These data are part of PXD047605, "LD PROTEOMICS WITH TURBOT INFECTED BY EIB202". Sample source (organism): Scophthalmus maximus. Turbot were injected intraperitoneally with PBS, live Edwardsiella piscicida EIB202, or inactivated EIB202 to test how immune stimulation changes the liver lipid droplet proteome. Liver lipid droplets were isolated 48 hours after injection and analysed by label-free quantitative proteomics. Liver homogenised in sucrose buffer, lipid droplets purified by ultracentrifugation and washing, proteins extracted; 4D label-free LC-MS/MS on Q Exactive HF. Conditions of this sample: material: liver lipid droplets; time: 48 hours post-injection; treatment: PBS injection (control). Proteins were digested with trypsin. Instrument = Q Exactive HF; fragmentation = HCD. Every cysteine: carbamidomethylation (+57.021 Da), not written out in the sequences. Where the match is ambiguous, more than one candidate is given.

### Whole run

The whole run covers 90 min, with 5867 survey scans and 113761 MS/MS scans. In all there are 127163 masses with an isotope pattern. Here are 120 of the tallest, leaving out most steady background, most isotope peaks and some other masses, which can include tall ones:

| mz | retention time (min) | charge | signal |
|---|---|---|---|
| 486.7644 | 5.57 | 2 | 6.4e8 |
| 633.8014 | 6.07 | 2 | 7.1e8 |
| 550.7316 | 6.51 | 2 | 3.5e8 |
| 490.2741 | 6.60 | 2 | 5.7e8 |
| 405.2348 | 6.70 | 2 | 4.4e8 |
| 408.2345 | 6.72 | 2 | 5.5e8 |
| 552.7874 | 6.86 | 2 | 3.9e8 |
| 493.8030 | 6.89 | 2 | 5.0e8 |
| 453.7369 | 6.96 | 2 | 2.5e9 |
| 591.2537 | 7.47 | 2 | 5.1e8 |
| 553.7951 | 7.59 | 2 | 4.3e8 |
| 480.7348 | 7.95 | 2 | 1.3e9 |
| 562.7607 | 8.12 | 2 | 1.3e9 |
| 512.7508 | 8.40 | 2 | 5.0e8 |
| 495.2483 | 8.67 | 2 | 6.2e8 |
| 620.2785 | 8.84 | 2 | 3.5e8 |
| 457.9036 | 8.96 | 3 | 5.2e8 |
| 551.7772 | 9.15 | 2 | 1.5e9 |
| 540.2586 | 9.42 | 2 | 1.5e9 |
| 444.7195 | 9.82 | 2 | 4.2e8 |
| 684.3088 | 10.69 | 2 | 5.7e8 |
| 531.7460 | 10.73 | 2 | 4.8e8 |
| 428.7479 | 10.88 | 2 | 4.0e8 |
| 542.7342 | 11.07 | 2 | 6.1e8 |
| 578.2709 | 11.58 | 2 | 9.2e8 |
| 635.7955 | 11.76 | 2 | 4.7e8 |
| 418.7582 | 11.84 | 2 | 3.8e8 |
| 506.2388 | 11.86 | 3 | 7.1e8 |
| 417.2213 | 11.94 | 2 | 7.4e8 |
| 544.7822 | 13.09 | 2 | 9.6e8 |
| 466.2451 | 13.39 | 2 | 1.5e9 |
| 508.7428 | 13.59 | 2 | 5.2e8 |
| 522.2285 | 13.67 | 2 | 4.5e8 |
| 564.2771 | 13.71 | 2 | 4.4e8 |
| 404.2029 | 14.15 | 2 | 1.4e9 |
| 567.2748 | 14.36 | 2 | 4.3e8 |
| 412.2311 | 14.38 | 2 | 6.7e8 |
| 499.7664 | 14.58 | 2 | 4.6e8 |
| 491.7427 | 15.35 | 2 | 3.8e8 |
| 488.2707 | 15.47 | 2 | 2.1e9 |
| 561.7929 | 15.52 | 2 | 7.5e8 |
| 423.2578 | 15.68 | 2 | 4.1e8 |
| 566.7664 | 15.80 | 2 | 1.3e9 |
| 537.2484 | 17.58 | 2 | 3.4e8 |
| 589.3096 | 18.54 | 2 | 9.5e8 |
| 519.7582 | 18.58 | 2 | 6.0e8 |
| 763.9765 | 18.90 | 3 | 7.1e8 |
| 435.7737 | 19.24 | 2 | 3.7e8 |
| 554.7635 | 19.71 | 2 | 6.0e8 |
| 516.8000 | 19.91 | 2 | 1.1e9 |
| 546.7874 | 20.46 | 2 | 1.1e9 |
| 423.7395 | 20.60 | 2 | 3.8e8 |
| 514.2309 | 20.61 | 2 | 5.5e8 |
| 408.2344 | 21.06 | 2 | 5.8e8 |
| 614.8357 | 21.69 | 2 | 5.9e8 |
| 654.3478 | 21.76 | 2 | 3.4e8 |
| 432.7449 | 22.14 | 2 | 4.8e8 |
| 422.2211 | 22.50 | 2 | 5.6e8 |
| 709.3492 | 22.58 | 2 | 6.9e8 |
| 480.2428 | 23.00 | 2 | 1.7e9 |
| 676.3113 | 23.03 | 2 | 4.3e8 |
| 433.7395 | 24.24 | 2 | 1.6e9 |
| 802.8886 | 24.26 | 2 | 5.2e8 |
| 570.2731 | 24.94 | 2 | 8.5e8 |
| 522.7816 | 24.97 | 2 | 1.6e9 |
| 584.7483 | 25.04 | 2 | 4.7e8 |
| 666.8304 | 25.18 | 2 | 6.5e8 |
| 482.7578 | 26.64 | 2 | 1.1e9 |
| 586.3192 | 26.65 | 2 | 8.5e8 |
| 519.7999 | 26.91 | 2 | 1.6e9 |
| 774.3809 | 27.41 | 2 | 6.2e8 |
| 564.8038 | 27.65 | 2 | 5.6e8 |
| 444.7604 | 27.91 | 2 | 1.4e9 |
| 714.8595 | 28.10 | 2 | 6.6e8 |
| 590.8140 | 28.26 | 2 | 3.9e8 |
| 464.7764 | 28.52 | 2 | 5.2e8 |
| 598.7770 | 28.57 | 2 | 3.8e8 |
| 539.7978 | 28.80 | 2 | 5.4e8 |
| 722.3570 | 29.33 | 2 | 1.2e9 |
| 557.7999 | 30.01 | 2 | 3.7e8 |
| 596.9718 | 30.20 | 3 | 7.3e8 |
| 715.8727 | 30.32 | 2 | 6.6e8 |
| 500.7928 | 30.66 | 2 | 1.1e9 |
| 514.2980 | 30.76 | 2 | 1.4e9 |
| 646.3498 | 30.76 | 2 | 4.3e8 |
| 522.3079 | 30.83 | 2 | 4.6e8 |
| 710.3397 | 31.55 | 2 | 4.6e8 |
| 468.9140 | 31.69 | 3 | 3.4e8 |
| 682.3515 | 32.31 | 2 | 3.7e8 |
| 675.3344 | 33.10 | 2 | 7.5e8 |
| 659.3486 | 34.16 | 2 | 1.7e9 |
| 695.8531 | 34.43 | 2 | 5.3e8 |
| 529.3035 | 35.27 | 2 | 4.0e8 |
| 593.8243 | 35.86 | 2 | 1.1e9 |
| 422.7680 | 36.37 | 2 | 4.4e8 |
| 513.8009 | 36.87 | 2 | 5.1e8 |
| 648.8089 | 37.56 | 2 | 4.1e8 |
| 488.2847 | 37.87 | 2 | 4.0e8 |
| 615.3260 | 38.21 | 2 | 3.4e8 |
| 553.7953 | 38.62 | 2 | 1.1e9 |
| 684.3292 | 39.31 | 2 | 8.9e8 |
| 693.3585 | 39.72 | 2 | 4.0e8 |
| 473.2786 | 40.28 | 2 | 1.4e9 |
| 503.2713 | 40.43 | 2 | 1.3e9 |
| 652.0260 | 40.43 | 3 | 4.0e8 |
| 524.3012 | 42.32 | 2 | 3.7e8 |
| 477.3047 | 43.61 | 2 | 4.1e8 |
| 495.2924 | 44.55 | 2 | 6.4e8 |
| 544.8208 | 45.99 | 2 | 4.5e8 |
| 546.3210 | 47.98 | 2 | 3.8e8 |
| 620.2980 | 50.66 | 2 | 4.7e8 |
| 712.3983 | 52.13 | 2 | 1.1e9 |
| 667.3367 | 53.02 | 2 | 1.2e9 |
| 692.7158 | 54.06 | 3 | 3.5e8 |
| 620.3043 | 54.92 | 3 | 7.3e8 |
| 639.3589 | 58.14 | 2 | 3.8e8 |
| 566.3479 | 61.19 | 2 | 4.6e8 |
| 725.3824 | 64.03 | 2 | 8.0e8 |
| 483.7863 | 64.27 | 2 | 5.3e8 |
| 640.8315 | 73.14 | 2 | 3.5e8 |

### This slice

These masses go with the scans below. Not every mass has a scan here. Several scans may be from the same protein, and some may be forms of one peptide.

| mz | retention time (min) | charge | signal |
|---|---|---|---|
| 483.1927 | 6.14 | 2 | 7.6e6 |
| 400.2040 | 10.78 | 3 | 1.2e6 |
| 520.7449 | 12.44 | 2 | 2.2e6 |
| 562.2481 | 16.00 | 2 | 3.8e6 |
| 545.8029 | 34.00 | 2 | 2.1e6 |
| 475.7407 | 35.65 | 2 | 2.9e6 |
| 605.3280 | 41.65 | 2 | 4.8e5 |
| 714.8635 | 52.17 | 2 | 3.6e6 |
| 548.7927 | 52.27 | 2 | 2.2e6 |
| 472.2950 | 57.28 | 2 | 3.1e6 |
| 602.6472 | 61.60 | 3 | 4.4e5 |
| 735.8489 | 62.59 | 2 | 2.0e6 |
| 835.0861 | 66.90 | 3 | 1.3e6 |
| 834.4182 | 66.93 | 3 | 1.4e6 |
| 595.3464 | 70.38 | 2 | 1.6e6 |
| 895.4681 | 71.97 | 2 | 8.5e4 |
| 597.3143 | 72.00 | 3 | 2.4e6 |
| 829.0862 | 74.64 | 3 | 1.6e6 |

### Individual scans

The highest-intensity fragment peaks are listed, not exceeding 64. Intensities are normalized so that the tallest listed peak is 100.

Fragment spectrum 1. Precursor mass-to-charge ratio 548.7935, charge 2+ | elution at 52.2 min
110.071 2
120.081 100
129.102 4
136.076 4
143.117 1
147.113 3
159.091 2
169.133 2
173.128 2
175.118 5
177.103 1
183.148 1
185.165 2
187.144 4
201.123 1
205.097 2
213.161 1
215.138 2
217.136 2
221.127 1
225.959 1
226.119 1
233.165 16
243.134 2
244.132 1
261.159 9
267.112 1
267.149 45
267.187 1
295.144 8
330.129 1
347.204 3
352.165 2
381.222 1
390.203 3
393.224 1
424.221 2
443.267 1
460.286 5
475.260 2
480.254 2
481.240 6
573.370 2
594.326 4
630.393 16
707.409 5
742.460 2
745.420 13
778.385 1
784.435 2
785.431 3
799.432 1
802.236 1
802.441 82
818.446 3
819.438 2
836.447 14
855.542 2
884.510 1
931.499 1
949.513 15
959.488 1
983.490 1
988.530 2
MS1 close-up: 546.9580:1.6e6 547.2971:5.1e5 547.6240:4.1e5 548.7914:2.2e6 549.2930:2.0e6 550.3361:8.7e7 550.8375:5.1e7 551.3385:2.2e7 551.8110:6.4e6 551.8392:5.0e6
First choice: FFGN[Deamidated]GLLTAR
How sure: 99%
From: Cholesterol 24-hydroxylase (LOC118290645, A0A8D3CI35)
Peaks accounted for: 175.118 = y1; 347.204 = y3; 460.286 = y4; 573.370 = y5; 630.393 = y6; 745.420 = y7; 802.441 = y8; 949.513 = y9; 475.260 = y9^2; 295.144 = b2; 352.165 = b3; 784.435 = y8-H2O; 931.499 = y9-H2O; 267.149 = a2; 177.103 = FG-CO internal; 187.144 = LT-CO internal; 205.097 = FG internal; 215.138 = LT internal; 120.081 = Imm-F

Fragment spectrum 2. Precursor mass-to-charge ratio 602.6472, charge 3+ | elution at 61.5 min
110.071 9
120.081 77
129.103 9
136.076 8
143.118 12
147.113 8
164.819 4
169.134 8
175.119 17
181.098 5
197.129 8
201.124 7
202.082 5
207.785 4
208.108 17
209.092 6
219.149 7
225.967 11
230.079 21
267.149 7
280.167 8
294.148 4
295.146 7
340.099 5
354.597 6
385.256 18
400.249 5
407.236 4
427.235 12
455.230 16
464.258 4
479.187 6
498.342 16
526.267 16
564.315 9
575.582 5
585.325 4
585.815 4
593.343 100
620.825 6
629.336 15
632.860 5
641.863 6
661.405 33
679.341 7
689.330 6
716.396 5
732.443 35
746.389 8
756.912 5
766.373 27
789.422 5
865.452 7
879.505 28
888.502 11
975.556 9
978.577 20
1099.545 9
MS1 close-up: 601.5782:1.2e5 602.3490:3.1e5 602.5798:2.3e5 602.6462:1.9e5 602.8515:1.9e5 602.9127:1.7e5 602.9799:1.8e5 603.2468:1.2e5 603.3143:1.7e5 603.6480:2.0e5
First choice: DNFFLGHSPTLLGIM[Oxidation]K
How sure: 99%
From: Cholesterol 24-hydroxylase (LOC118290645, A0A8D3CI35)
Peaks accounted for: 147.113 = y1; 294.148 = y2; 407.236 = y3; 464.258 = y4; 975.556 = y9; 585.325 = y11^2; 641.863 = y12^2; 230.079 = b2; 129.103 = y1-H2O; 632.860 = y12-H2O^2; 202.082 = a2; 110.071 = Imm-H; 120.081 = Imm-F
Probable co-eluting peptide: QPVFAYLPLR (2+, m/z 602.35): 175.119 = y1; 385.256 = y3; 498.342 = y4; 661.405 = y5; 732.443 = y6; 978.577 = y8

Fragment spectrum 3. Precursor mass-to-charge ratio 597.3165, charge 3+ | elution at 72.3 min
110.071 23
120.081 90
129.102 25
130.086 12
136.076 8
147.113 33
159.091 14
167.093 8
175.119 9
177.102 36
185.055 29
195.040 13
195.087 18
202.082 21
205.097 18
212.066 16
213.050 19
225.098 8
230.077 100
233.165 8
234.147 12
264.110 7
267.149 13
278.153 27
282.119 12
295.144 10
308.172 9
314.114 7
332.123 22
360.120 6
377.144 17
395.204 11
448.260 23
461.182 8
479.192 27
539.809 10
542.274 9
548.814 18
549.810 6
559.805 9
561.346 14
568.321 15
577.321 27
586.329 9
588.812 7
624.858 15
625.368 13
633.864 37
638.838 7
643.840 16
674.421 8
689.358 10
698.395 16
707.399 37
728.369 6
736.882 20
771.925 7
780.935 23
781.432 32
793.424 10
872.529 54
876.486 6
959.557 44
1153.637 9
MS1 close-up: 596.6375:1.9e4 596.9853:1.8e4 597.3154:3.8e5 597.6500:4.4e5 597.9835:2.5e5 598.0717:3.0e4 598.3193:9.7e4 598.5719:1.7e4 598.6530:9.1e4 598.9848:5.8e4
Against scan 2, the neutral mass is about 15.99 Da lighter. Recurring here: that scan's b2 and y1. Moved by the same mass, divided by the ion's charge: that scan's y2 to 278.153, y4 to 448.260, y9 to 959.557, y11^2 to 577.321, y12^2 to 633.864.
First choice: DNFFLGHSPTLLGIMK
How sure: 99%
From: Cholesterol 24-hydroxylase (LOC118290645, A0A8D3CI35)
Peaks accounted for: 147.113 = y1; 278.153 = y2; 448.260 = y4; 561.346 = y5; 674.421 = y6; 872.529 = y8; 959.557 = y9; 548.814 = y10^2; 1153.637 = y11; 577.321 = y11^2; 633.864 = y12^2; 707.399 = y13^2; 780.935 = y14^2; 230.077 = b2; 377.144 = b3; 129.102 = y1-H2O; 130.086 = y1-NH3; 539.809 = y10-H2O^2; 568.321 = y11-H2O^2; 624.858 = y12-H2O^2; 698.395 = y13-H2O^2; 771.925 = y14-H2O^2; 212.066 = b2-H2O; 213.050 = b2-NH3; 360.120 = b3-NH3; 202.082 = a2; 167.093 = GH-CO internal; 195.087 = GH internal; 225.098 = HS internal; 264.110 = GHS-H2O internal; 267.149 = FF-CO internal; 282.119 = GHS internal; 295.144 = FF internal; 308.172 = LGH internal; 395.204 = LGHS internal; 110.071 = Imm-H; 120.081 = Imm-F; 781.432 = y14^2 M+1

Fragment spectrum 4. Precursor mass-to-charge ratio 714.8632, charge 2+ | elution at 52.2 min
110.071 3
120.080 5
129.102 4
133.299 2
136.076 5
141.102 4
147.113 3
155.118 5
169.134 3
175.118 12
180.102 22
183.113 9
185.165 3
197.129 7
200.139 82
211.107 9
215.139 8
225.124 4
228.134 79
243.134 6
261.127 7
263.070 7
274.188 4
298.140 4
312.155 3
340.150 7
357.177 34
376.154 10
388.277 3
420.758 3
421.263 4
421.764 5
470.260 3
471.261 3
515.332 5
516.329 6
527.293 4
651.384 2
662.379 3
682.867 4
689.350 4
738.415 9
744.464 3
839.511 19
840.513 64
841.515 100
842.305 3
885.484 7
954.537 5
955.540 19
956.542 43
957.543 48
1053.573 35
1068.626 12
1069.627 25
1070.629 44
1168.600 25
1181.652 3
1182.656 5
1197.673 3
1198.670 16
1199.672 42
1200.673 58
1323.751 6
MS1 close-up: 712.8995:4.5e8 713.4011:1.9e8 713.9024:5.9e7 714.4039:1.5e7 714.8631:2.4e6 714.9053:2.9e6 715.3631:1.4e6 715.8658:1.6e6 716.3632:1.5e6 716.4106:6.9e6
First choice: IM[Oxidation]DPAFSSLYLR
How sure: 90%
From: Cholesterol 24-hydroxylase (LOC118290645, A0A8D3CI35)
Peaks accounted for: 175.118 = y1; 651.384 = y5; 738.415 = y6; 885.484 = y7; 1053.573 = y9; 527.293 = y9^2; 1168.600 = y10; 261.127 = b2; 376.154 = b3; 197.129 = b2-CH4SO; 312.155 = b3-CH4SO; 682.867 = precursor-CH4SO^2; 120.080 = Imm-F; 136.076 = Imm-Y

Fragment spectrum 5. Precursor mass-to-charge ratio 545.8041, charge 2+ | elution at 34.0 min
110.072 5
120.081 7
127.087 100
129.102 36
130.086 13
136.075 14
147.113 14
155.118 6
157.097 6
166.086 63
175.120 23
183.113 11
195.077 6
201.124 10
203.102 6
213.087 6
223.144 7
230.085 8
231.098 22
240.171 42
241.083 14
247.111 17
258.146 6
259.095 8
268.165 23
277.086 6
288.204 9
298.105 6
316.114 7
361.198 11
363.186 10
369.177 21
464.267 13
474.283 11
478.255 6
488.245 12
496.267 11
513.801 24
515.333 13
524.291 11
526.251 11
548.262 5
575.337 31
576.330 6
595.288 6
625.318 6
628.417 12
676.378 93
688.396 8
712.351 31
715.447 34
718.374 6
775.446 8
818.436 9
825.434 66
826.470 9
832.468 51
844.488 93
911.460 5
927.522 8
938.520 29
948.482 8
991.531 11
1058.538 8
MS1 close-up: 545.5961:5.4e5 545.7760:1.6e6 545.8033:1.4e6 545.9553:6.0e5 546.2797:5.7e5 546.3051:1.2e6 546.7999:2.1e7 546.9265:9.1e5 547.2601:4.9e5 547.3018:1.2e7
First choice: VM[Oxidation]ESLNLLR
How sure: 90%
From: Putative glomulin (SMAX5B_005831, A0A2U9BK06)
Peaks accounted for: 175.120 = y1; 288.204 = y2; 515.333 = y4; 628.417 = y5; 715.447 = y6; 844.488 = y7; 991.531 = y8; 496.267 = y8^2; 247.111 = b2; 927.522 = y8-CH4SO; 464.267 = y8-CH4SO^2; 183.113 = b2-CH4SO; 513.801 = precursor-CH4SO^2

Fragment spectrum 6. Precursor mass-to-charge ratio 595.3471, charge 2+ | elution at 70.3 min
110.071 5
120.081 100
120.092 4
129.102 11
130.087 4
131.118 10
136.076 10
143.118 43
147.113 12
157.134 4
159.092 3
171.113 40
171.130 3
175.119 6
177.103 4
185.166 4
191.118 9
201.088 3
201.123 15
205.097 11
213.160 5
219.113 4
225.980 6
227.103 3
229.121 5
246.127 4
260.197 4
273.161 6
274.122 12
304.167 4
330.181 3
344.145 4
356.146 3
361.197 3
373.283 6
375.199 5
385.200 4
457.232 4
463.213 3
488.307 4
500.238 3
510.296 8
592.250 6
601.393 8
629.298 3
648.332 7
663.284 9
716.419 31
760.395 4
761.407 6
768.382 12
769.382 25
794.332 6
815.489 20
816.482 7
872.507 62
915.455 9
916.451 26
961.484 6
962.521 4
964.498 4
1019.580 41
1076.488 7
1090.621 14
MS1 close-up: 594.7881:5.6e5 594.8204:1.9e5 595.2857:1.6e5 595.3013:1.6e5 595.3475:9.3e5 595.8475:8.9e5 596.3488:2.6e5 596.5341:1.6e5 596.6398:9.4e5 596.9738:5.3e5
First choice: VAFGVDLDLLK
How sure: 99%
From: Cholesterol 24-hydroxylase (LOC118290645, A0A8D3CI35)
Peaks accounted for: 147.113 = y1; 260.197 = y2; 373.283 = y3; 488.307 = y4; 601.393 = y5; 716.419 = y6; 815.489 = y7; 872.507 = y8; 1019.580 = y9; 510.296 = y9^2; 1090.621 = y10; 171.113 = b2; 375.199 = b4; 129.102 = y1-H2O; 130.087 = y1-NH3; 143.118 = a2; 177.103 = FG-CO internal; 191.118 = AF-CO internal; 201.123 = DL-CO internal; 205.097 = FG internal; 219.113 = AF internal; 229.121 = DL internal; 304.167 = FGV internal; 344.145 = DLD internal; 457.232 = DLDL internal; 120.081 = Imm-F

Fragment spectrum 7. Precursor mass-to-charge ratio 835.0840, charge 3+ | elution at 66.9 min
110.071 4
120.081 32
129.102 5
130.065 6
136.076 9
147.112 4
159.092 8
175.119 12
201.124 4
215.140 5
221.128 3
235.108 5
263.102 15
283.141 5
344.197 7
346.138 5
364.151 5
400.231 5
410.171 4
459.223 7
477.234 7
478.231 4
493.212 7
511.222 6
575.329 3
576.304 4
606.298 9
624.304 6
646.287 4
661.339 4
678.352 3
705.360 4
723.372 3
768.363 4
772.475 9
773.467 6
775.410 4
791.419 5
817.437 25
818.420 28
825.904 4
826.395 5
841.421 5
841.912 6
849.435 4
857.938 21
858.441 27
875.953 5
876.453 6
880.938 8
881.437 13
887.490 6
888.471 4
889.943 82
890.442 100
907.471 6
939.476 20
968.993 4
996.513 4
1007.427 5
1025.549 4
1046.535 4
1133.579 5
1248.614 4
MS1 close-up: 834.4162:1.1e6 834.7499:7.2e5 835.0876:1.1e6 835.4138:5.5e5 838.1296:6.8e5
First choice: FDFTLVPGQTFDM[Oxidation]VDTGTLRPK with an M+2 precursor
How sure: 98%
From: Cholesterol 24-hydroxylase (LOC118290645, A0A8D3CI35)
Peaks accounted for: 147.112 = y1; 772.475 = y7; 887.490 = y8; 1133.579 = y10; 1248.614 = y11; 841.421 = y15^2; 889.943 = y16^2; 939.476 = y17^2; 1046.535 = y19^2; 263.102 = b2; 410.171 = b3; 511.222 = b4; 624.304 = b5; 723.372 = b6; 129.102 = y1-H2O; 857.938 = y16-CH4SO^2; 880.938 = y16-H2O^2; 881.437 = y16-NH3^2; 907.471 = y17-CH4SO^2; 493.212 = b4-H2O; 606.298 = b5-H2O; 705.360 = b6-H2O; 235.108 = a2; 283.141 = PGQ internal; 346.138 = DFT-H2O internal; 364.151 = DFT internal; 477.234 = DFTL internal; 646.287 = PGQTFD internal; 120.081 = Imm-F; 858.441 = y16-CH4SO^2 M+1; 890.442 = y16^2 M+1

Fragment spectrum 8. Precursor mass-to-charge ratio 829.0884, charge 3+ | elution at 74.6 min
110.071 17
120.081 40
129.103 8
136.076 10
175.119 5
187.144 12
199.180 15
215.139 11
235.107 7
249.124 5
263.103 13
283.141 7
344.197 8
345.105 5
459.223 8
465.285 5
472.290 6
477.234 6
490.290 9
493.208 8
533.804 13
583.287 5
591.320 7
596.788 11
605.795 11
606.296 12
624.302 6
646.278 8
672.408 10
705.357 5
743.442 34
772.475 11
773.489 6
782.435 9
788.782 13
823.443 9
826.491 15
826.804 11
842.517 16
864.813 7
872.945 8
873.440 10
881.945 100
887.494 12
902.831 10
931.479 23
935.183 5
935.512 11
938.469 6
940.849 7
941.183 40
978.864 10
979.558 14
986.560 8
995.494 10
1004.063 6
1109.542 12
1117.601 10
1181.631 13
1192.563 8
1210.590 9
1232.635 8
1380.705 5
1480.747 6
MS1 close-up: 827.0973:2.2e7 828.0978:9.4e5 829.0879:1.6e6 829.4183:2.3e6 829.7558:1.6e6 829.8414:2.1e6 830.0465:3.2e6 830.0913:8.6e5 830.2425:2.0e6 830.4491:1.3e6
First choice: FDFTLVPGQTFDMVDTGTLRPK
How sure: 90%
From: Cholesterol 24-hydroxylase (LOC118290645, A0A8D3CI35)
Peaks accounted for: 772.475 = y7; 887.494 = y8; 986.560 = y9; 1117.601 = y10; 1232.635 = y11; 1480.747 = y13; 881.945 = y16^2; 931.479 = y17^2; 263.103 = b2; 624.302 = b5; 129.103 = y1-H2O; 872.945 = y16-H2O^2; 873.440 = y16-NH3^2; 493.208 = b4-H2O; 606.296 = b5-H2O; 705.357 = b6-H2O; 235.107 = a2; 283.141 = PGQ internal; 477.234 = DFTL internal; 120.081 = Imm-F

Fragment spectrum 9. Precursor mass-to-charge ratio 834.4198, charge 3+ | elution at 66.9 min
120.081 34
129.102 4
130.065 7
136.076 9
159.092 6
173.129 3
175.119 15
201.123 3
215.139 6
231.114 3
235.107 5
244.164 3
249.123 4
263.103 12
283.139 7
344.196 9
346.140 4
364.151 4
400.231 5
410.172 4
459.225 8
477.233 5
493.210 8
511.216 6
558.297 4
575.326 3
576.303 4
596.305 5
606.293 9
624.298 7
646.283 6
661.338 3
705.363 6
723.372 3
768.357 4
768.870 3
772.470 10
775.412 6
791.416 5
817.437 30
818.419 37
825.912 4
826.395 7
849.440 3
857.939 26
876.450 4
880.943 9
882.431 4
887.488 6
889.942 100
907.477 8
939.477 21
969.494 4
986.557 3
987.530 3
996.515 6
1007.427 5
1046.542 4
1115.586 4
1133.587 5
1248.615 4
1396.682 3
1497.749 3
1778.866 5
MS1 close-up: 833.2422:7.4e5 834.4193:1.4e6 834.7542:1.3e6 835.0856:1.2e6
Compared with scan 8, the neutral mass is about 15.99 Da heavier. Recurring here: that scan's b2, b5, y7, y8 and y9. Shifted by that mass, divided by the ion's charge: scan 8's y10 to 1133.587, y11 to 1248.615, y16^2 to 889.942, y17^2 to 939.477.
First choice: FDFTLVPGQTFDM[Oxidation]VDTGTLRPK
How sure: 99%
From: Cholesterol 24-hydroxylase (LOC118290645, A0A8D3CI35)
Peaks accounted for: 244.164 = y2; 772.470 = y7; 887.488 = y8; 986.557 = y9; 1133.587 = y10; 1248.615 = y11; 1778.866 = y16; 889.942 = y16^2; 939.477 = y17^2; 1046.542 = y19^2; 263.103 = b2; 410.172 = b3; 511.216 = b4; 624.298 = b5; 723.372 = b6; 129.102 = y1-H2O; 1115.586 = y10-H2O; 558.297 = y10-H2O^2; 857.939 = y16-CH4SO^2; 880.943 = y16-H2O^2; 907.477 = y17-CH4SO^2; 493.210 = b4-H2O; 606.293 = b5-H2O; 705.363 = b6-H2O; 235.107 = a2; 596.305 = a5; 215.139 = TL internal; 231.114 = FT-H2O internal; 249.123 = FT internal; 283.139 = PGQ internal; 346.140 = DFT-H2O internal; 364.151 = DFT internal; 477.233 = DFTL internal; 646.283 = PGQTFD internal; 120.081 = Imm-F

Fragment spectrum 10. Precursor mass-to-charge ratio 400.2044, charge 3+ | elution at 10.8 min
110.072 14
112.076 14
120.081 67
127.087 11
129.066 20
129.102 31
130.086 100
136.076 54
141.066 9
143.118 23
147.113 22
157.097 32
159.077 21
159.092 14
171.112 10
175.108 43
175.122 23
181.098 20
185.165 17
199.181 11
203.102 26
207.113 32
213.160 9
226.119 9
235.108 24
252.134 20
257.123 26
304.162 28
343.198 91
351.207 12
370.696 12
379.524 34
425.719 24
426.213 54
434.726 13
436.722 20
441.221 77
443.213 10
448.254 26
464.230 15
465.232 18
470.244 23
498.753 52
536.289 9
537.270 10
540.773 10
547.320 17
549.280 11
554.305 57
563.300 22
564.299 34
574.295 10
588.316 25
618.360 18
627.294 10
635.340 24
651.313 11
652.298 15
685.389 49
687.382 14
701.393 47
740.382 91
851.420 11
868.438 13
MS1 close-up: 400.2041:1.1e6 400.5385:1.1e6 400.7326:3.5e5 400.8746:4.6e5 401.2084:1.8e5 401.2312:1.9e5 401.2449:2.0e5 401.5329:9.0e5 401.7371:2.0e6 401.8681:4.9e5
First choice: TTGAQWIHER
How sure: 99%
From: Cholesterol 24-hydroxylase (LOC118290645, A0A8D3CI35)
Peaks accounted for: 175.122 = y1; 304.162 = y2; 441.221 = y3; 554.305 = y4; 740.382 = y5; 370.696 = y5^2; 868.438 = y6; 434.726 = y6^2; 470.244 = y7^2; 498.753 = y8^2; 549.280 = y9^2; 203.102 = b2; 536.289 = y4-H2O; 537.270 = y4-NH3; 851.420 = y6-NH3; 425.719 = y6-H2O^2; 426.213 = y6-NH3^2; 540.773 = y9-NH3^2; 627.294 = b6-H2O; 175.108 = a2; 257.123 = GAQ internal; 110.072 = Imm-H; 159.092 = Imm-W

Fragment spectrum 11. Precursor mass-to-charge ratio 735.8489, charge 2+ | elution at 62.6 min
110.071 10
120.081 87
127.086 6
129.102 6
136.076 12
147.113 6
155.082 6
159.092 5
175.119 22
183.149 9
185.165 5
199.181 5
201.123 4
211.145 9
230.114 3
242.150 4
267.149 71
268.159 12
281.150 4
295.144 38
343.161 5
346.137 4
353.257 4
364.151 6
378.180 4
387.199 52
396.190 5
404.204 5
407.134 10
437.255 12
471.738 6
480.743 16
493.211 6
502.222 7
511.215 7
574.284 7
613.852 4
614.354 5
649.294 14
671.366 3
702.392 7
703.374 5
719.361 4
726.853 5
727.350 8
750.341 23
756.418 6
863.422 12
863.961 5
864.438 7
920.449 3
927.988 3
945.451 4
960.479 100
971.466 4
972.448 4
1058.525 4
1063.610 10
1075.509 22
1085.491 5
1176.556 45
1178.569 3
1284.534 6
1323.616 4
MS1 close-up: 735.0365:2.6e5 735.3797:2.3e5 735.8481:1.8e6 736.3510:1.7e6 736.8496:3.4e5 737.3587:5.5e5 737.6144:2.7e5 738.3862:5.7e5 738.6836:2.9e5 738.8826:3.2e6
First choice: FFTDPLTFDPDR
How sure: 99%
From: Cholesterol 24-hydroxylase (LOC118290645, A0A8D3CI35)
Peaks accounted for: 175.119 = y1; 387.199 = y3; 502.222 = y4; 649.294 = y5; 750.341 = y6; 863.422 = y7; 960.479 = y8; 480.743 = y8^2; 1075.509 = y9; 1176.556 = y10; 1323.616 = y11; 295.144 = b2; 396.190 = b3; 511.215 = b4; 471.738 = y8-H2O^2; 378.180 = b3-H2O; 493.211 = b4-H2O; 267.149 = a2; 183.149 = PL-CO internal; 211.145 = PL internal; 346.137 = FTD-H2O internal; 364.151 = FTD internal; 574.284 = PLTFD internal; 120.081 = Imm-F

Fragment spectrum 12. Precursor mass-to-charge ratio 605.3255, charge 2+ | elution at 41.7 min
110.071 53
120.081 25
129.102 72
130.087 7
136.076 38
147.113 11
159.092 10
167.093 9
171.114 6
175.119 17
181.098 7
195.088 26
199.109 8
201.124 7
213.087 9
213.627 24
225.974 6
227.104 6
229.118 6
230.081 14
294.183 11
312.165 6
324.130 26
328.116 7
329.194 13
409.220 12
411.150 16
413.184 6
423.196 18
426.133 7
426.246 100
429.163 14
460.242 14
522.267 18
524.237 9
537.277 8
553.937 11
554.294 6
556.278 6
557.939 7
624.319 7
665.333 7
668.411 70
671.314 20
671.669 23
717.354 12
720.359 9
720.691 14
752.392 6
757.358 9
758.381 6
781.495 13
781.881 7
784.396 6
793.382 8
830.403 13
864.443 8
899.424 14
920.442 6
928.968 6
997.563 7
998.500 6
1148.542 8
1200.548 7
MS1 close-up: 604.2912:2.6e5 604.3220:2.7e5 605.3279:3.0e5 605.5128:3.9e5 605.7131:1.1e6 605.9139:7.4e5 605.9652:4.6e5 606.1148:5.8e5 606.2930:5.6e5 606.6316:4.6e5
First choice: DPDTLPVSPLR
How sure: 99%
From: Putative glomulin (SMAX5B_005831, A0A2U9BK06)
Peaks accounted for: 175.119 = y1; 668.411 = y6; 781.495 = y7; 997.563 = y9; 213.087 = b2; 328.116 = b3; 429.163 = b4; 411.150 = b4-H2O; 524.237 = b5-H2O; 720.359 = b7-H2O
Probable co-eluting peptide: GHEVVVGDVGGHSTVTLTEHFIPTQPGPR (5+, m/z 605.51): 195.088 = b2; 324.130 = b3; 329.194 = y3; 423.196 = b4; 426.246 = y4; 522.267 = b5; 793.382 = b8

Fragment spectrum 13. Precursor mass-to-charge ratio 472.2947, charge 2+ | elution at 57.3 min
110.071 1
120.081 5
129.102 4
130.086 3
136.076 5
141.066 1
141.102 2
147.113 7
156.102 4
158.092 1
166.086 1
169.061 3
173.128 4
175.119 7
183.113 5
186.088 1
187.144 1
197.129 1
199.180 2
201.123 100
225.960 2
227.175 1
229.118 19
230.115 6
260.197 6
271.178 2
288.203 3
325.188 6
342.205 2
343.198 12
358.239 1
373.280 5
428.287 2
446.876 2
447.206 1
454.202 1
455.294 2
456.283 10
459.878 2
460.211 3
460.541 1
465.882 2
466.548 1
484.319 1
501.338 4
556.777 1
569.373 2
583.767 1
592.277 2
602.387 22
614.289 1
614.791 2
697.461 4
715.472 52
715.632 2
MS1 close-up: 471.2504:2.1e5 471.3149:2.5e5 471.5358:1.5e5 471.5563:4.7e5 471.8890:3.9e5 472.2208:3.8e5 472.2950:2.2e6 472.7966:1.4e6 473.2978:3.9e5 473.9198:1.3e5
First choice: DILTQIIK
How sure: 99%
From: Cholesterol 24-hydroxylase (LOC118290645, A0A8D3CI35)
Peaks accounted for: 147.113 = y1; 260.197 = y2; 373.280 = y3; 501.338 = y4; 602.387 = y5; 715.472 = y6; 358.239 = y6^2; 229.118 = b2; 342.205 = b3; 129.102 = y1-H2O; 130.086 = y1-NH3; 697.461 = y6-H2O; 201.123 = a2; 199.180 = IL-CO internal; 227.175 = IL internal; 230.115 = TQ internal; 325.188 = LTQ-H2O internal; 343.198 = LTQ internal; 456.283 = ILTQ internal

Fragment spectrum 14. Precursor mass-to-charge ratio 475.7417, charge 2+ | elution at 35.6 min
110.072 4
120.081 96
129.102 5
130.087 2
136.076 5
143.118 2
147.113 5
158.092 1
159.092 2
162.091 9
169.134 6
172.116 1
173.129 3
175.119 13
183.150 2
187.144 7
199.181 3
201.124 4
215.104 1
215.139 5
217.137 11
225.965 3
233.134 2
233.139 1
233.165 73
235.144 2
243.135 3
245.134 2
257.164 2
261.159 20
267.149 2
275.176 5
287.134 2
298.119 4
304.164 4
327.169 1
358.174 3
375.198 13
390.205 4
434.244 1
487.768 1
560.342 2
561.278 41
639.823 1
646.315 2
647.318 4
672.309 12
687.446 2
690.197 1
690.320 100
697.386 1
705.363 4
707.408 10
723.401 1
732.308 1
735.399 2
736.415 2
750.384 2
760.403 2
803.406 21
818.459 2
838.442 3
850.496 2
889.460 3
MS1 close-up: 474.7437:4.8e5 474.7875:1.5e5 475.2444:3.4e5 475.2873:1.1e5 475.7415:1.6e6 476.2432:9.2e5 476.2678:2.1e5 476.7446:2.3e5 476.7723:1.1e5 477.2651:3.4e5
First choice: FLEWAER
How sure: 98%
From: Cholesterol 24-hydroxylase (LOC118290645, A0A8D3CI35)
Peaks accounted for: 175.119 = y1; 304.164 = y2; 375.198 = y3; 561.278 = y4; 690.320 = y5; 803.406 = y6; 261.159 = b2; 390.205 = b3; 647.318 = b5; 158.092 = y1-NH3; 287.134 = y2-NH3; 358.174 = y3-NH3; 672.309 = y5-H2O; 233.165 = a2; 215.139 = LE-CO internal; 243.135 = LE internal; 120.081 = Imm-F; 159.092 = Imm-W

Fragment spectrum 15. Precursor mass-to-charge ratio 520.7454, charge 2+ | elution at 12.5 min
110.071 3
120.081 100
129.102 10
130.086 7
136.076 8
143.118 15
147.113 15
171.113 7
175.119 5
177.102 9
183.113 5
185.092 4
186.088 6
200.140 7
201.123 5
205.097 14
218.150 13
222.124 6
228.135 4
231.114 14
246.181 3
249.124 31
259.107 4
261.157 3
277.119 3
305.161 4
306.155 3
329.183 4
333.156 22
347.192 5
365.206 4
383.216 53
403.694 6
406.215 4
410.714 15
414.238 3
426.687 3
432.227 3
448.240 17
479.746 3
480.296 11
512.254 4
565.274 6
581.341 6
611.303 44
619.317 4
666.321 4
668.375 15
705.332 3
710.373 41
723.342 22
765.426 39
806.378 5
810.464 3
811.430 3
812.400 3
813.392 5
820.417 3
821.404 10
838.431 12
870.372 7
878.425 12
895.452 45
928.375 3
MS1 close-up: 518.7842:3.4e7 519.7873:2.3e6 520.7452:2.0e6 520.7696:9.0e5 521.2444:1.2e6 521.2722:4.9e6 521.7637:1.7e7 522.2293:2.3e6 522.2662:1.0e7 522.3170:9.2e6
First choice: GLM[Oxidation]GTFNER
How sure: 99%
From: Cholesterol 24-hydroxylase (LOC118290645, A0A8D3CI35)
Peaks accounted for: 175.119 = y1; 565.274 = y4; 666.321 = y5; 723.342 = y6; 870.372 = y7; 171.113 = b2; 705.332 = y6-H2O; 806.378 = y7-CH4SO; 426.687 = y7-H2O^2; 143.118 = a2; 120.081 = Imm-F
Probable co-eluting peptide: EFPSTPHVK (2+, m/z 521.27): 147.113 = y1; 246.181 = y2; 277.119 = b2; 480.296 = y4; 581.341 = y5; 668.375 = y6; 765.426 = y7

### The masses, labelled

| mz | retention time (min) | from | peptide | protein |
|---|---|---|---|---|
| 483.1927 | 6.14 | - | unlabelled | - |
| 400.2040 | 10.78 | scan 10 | TTGAQWIHER | Cholesterol 24-hydroxylase (A0A8D3CI35) |
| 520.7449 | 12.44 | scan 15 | GLM[Oxidation]GTFNER | Cholesterol 24-hydroxylase (A0A8D3CI35) |
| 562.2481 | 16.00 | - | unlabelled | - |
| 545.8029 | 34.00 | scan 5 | VM[Oxidation]ESLNLLR | Putative glomulin (A0A2U9BK06) |
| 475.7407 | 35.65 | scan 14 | FLEWAER | Cholesterol 24-hydroxylase (A0A8D3CI35) |
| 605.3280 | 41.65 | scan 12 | DPDTLPVSPLR | Putative glomulin (A0A2U9BK06) |
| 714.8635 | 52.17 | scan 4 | IM[Oxidation]DPAFSSLYLR | Cholesterol 24-hydroxylase (A0A8D3CI35) |
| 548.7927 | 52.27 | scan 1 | FFGN[Deamidated]GLLTAR | Cholesterol 24-hydroxylase (A0A8D3CI35) |
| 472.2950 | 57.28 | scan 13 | DILTQIIK | Cholesterol 24-hydroxylase (A0A8D3CI35) |
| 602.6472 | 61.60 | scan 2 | DNFFLGHSPTLLGIM[Oxidation]K | Cholesterol 24-hydroxylase (A0A8D3CI35) |
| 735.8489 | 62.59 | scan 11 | FFTDPLTFDPDR | Cholesterol 24-hydroxylase (A0A8D3CI35) |
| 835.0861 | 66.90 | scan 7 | FDFTLVPGQTFDM[Oxidation]VDTGTLRPK with an M+2 precursor | Cholesterol 24-hydroxylase (A0A8D3CI35) |
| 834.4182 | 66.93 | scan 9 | FDFTLVPGQTFDM[Oxidation]VDTGTLRPK | Cholesterol 24-hydroxylase (A0A8D3CI35) |
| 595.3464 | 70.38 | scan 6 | VAFGVDLDLLK | Cholesterol 24-hydroxylase (A0A8D3CI35) |
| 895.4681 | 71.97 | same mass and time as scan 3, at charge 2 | DNFFLGHSPTLLGIMK | Cholesterol 24-hydroxylase (A0A8D3CI35) |
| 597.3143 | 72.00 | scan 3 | DNFFLGHSPTLLGIMK | Cholesterol 24-hydroxylase (A0A8D3CI35) |
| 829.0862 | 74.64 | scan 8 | FDFTLVPGQTFDMVDTGTLRPK | Cholesterol 24-hydroxylase (A0A8D3CI35) |

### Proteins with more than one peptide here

- Scans 1, 2, 3, 4, 6, 7, 8, 9, 10, 11, 13, 14 and 15: 10 peptides of Cholesterol 24-hydroxylase (LOC118290645, A0A8D3CI35). These scans cover residues 49-64, 73-79, 129-138, 149-169, 204-214, 261-270, 283-290, 415-426 and 469-490 of its 504 residues.
- Scans 5 and 12: 2 peptides of Putative glomulin (SMAX5B_005831, A0A2U9BK06). These scans cover residues 256-266 and 497-505 of its 615 residues.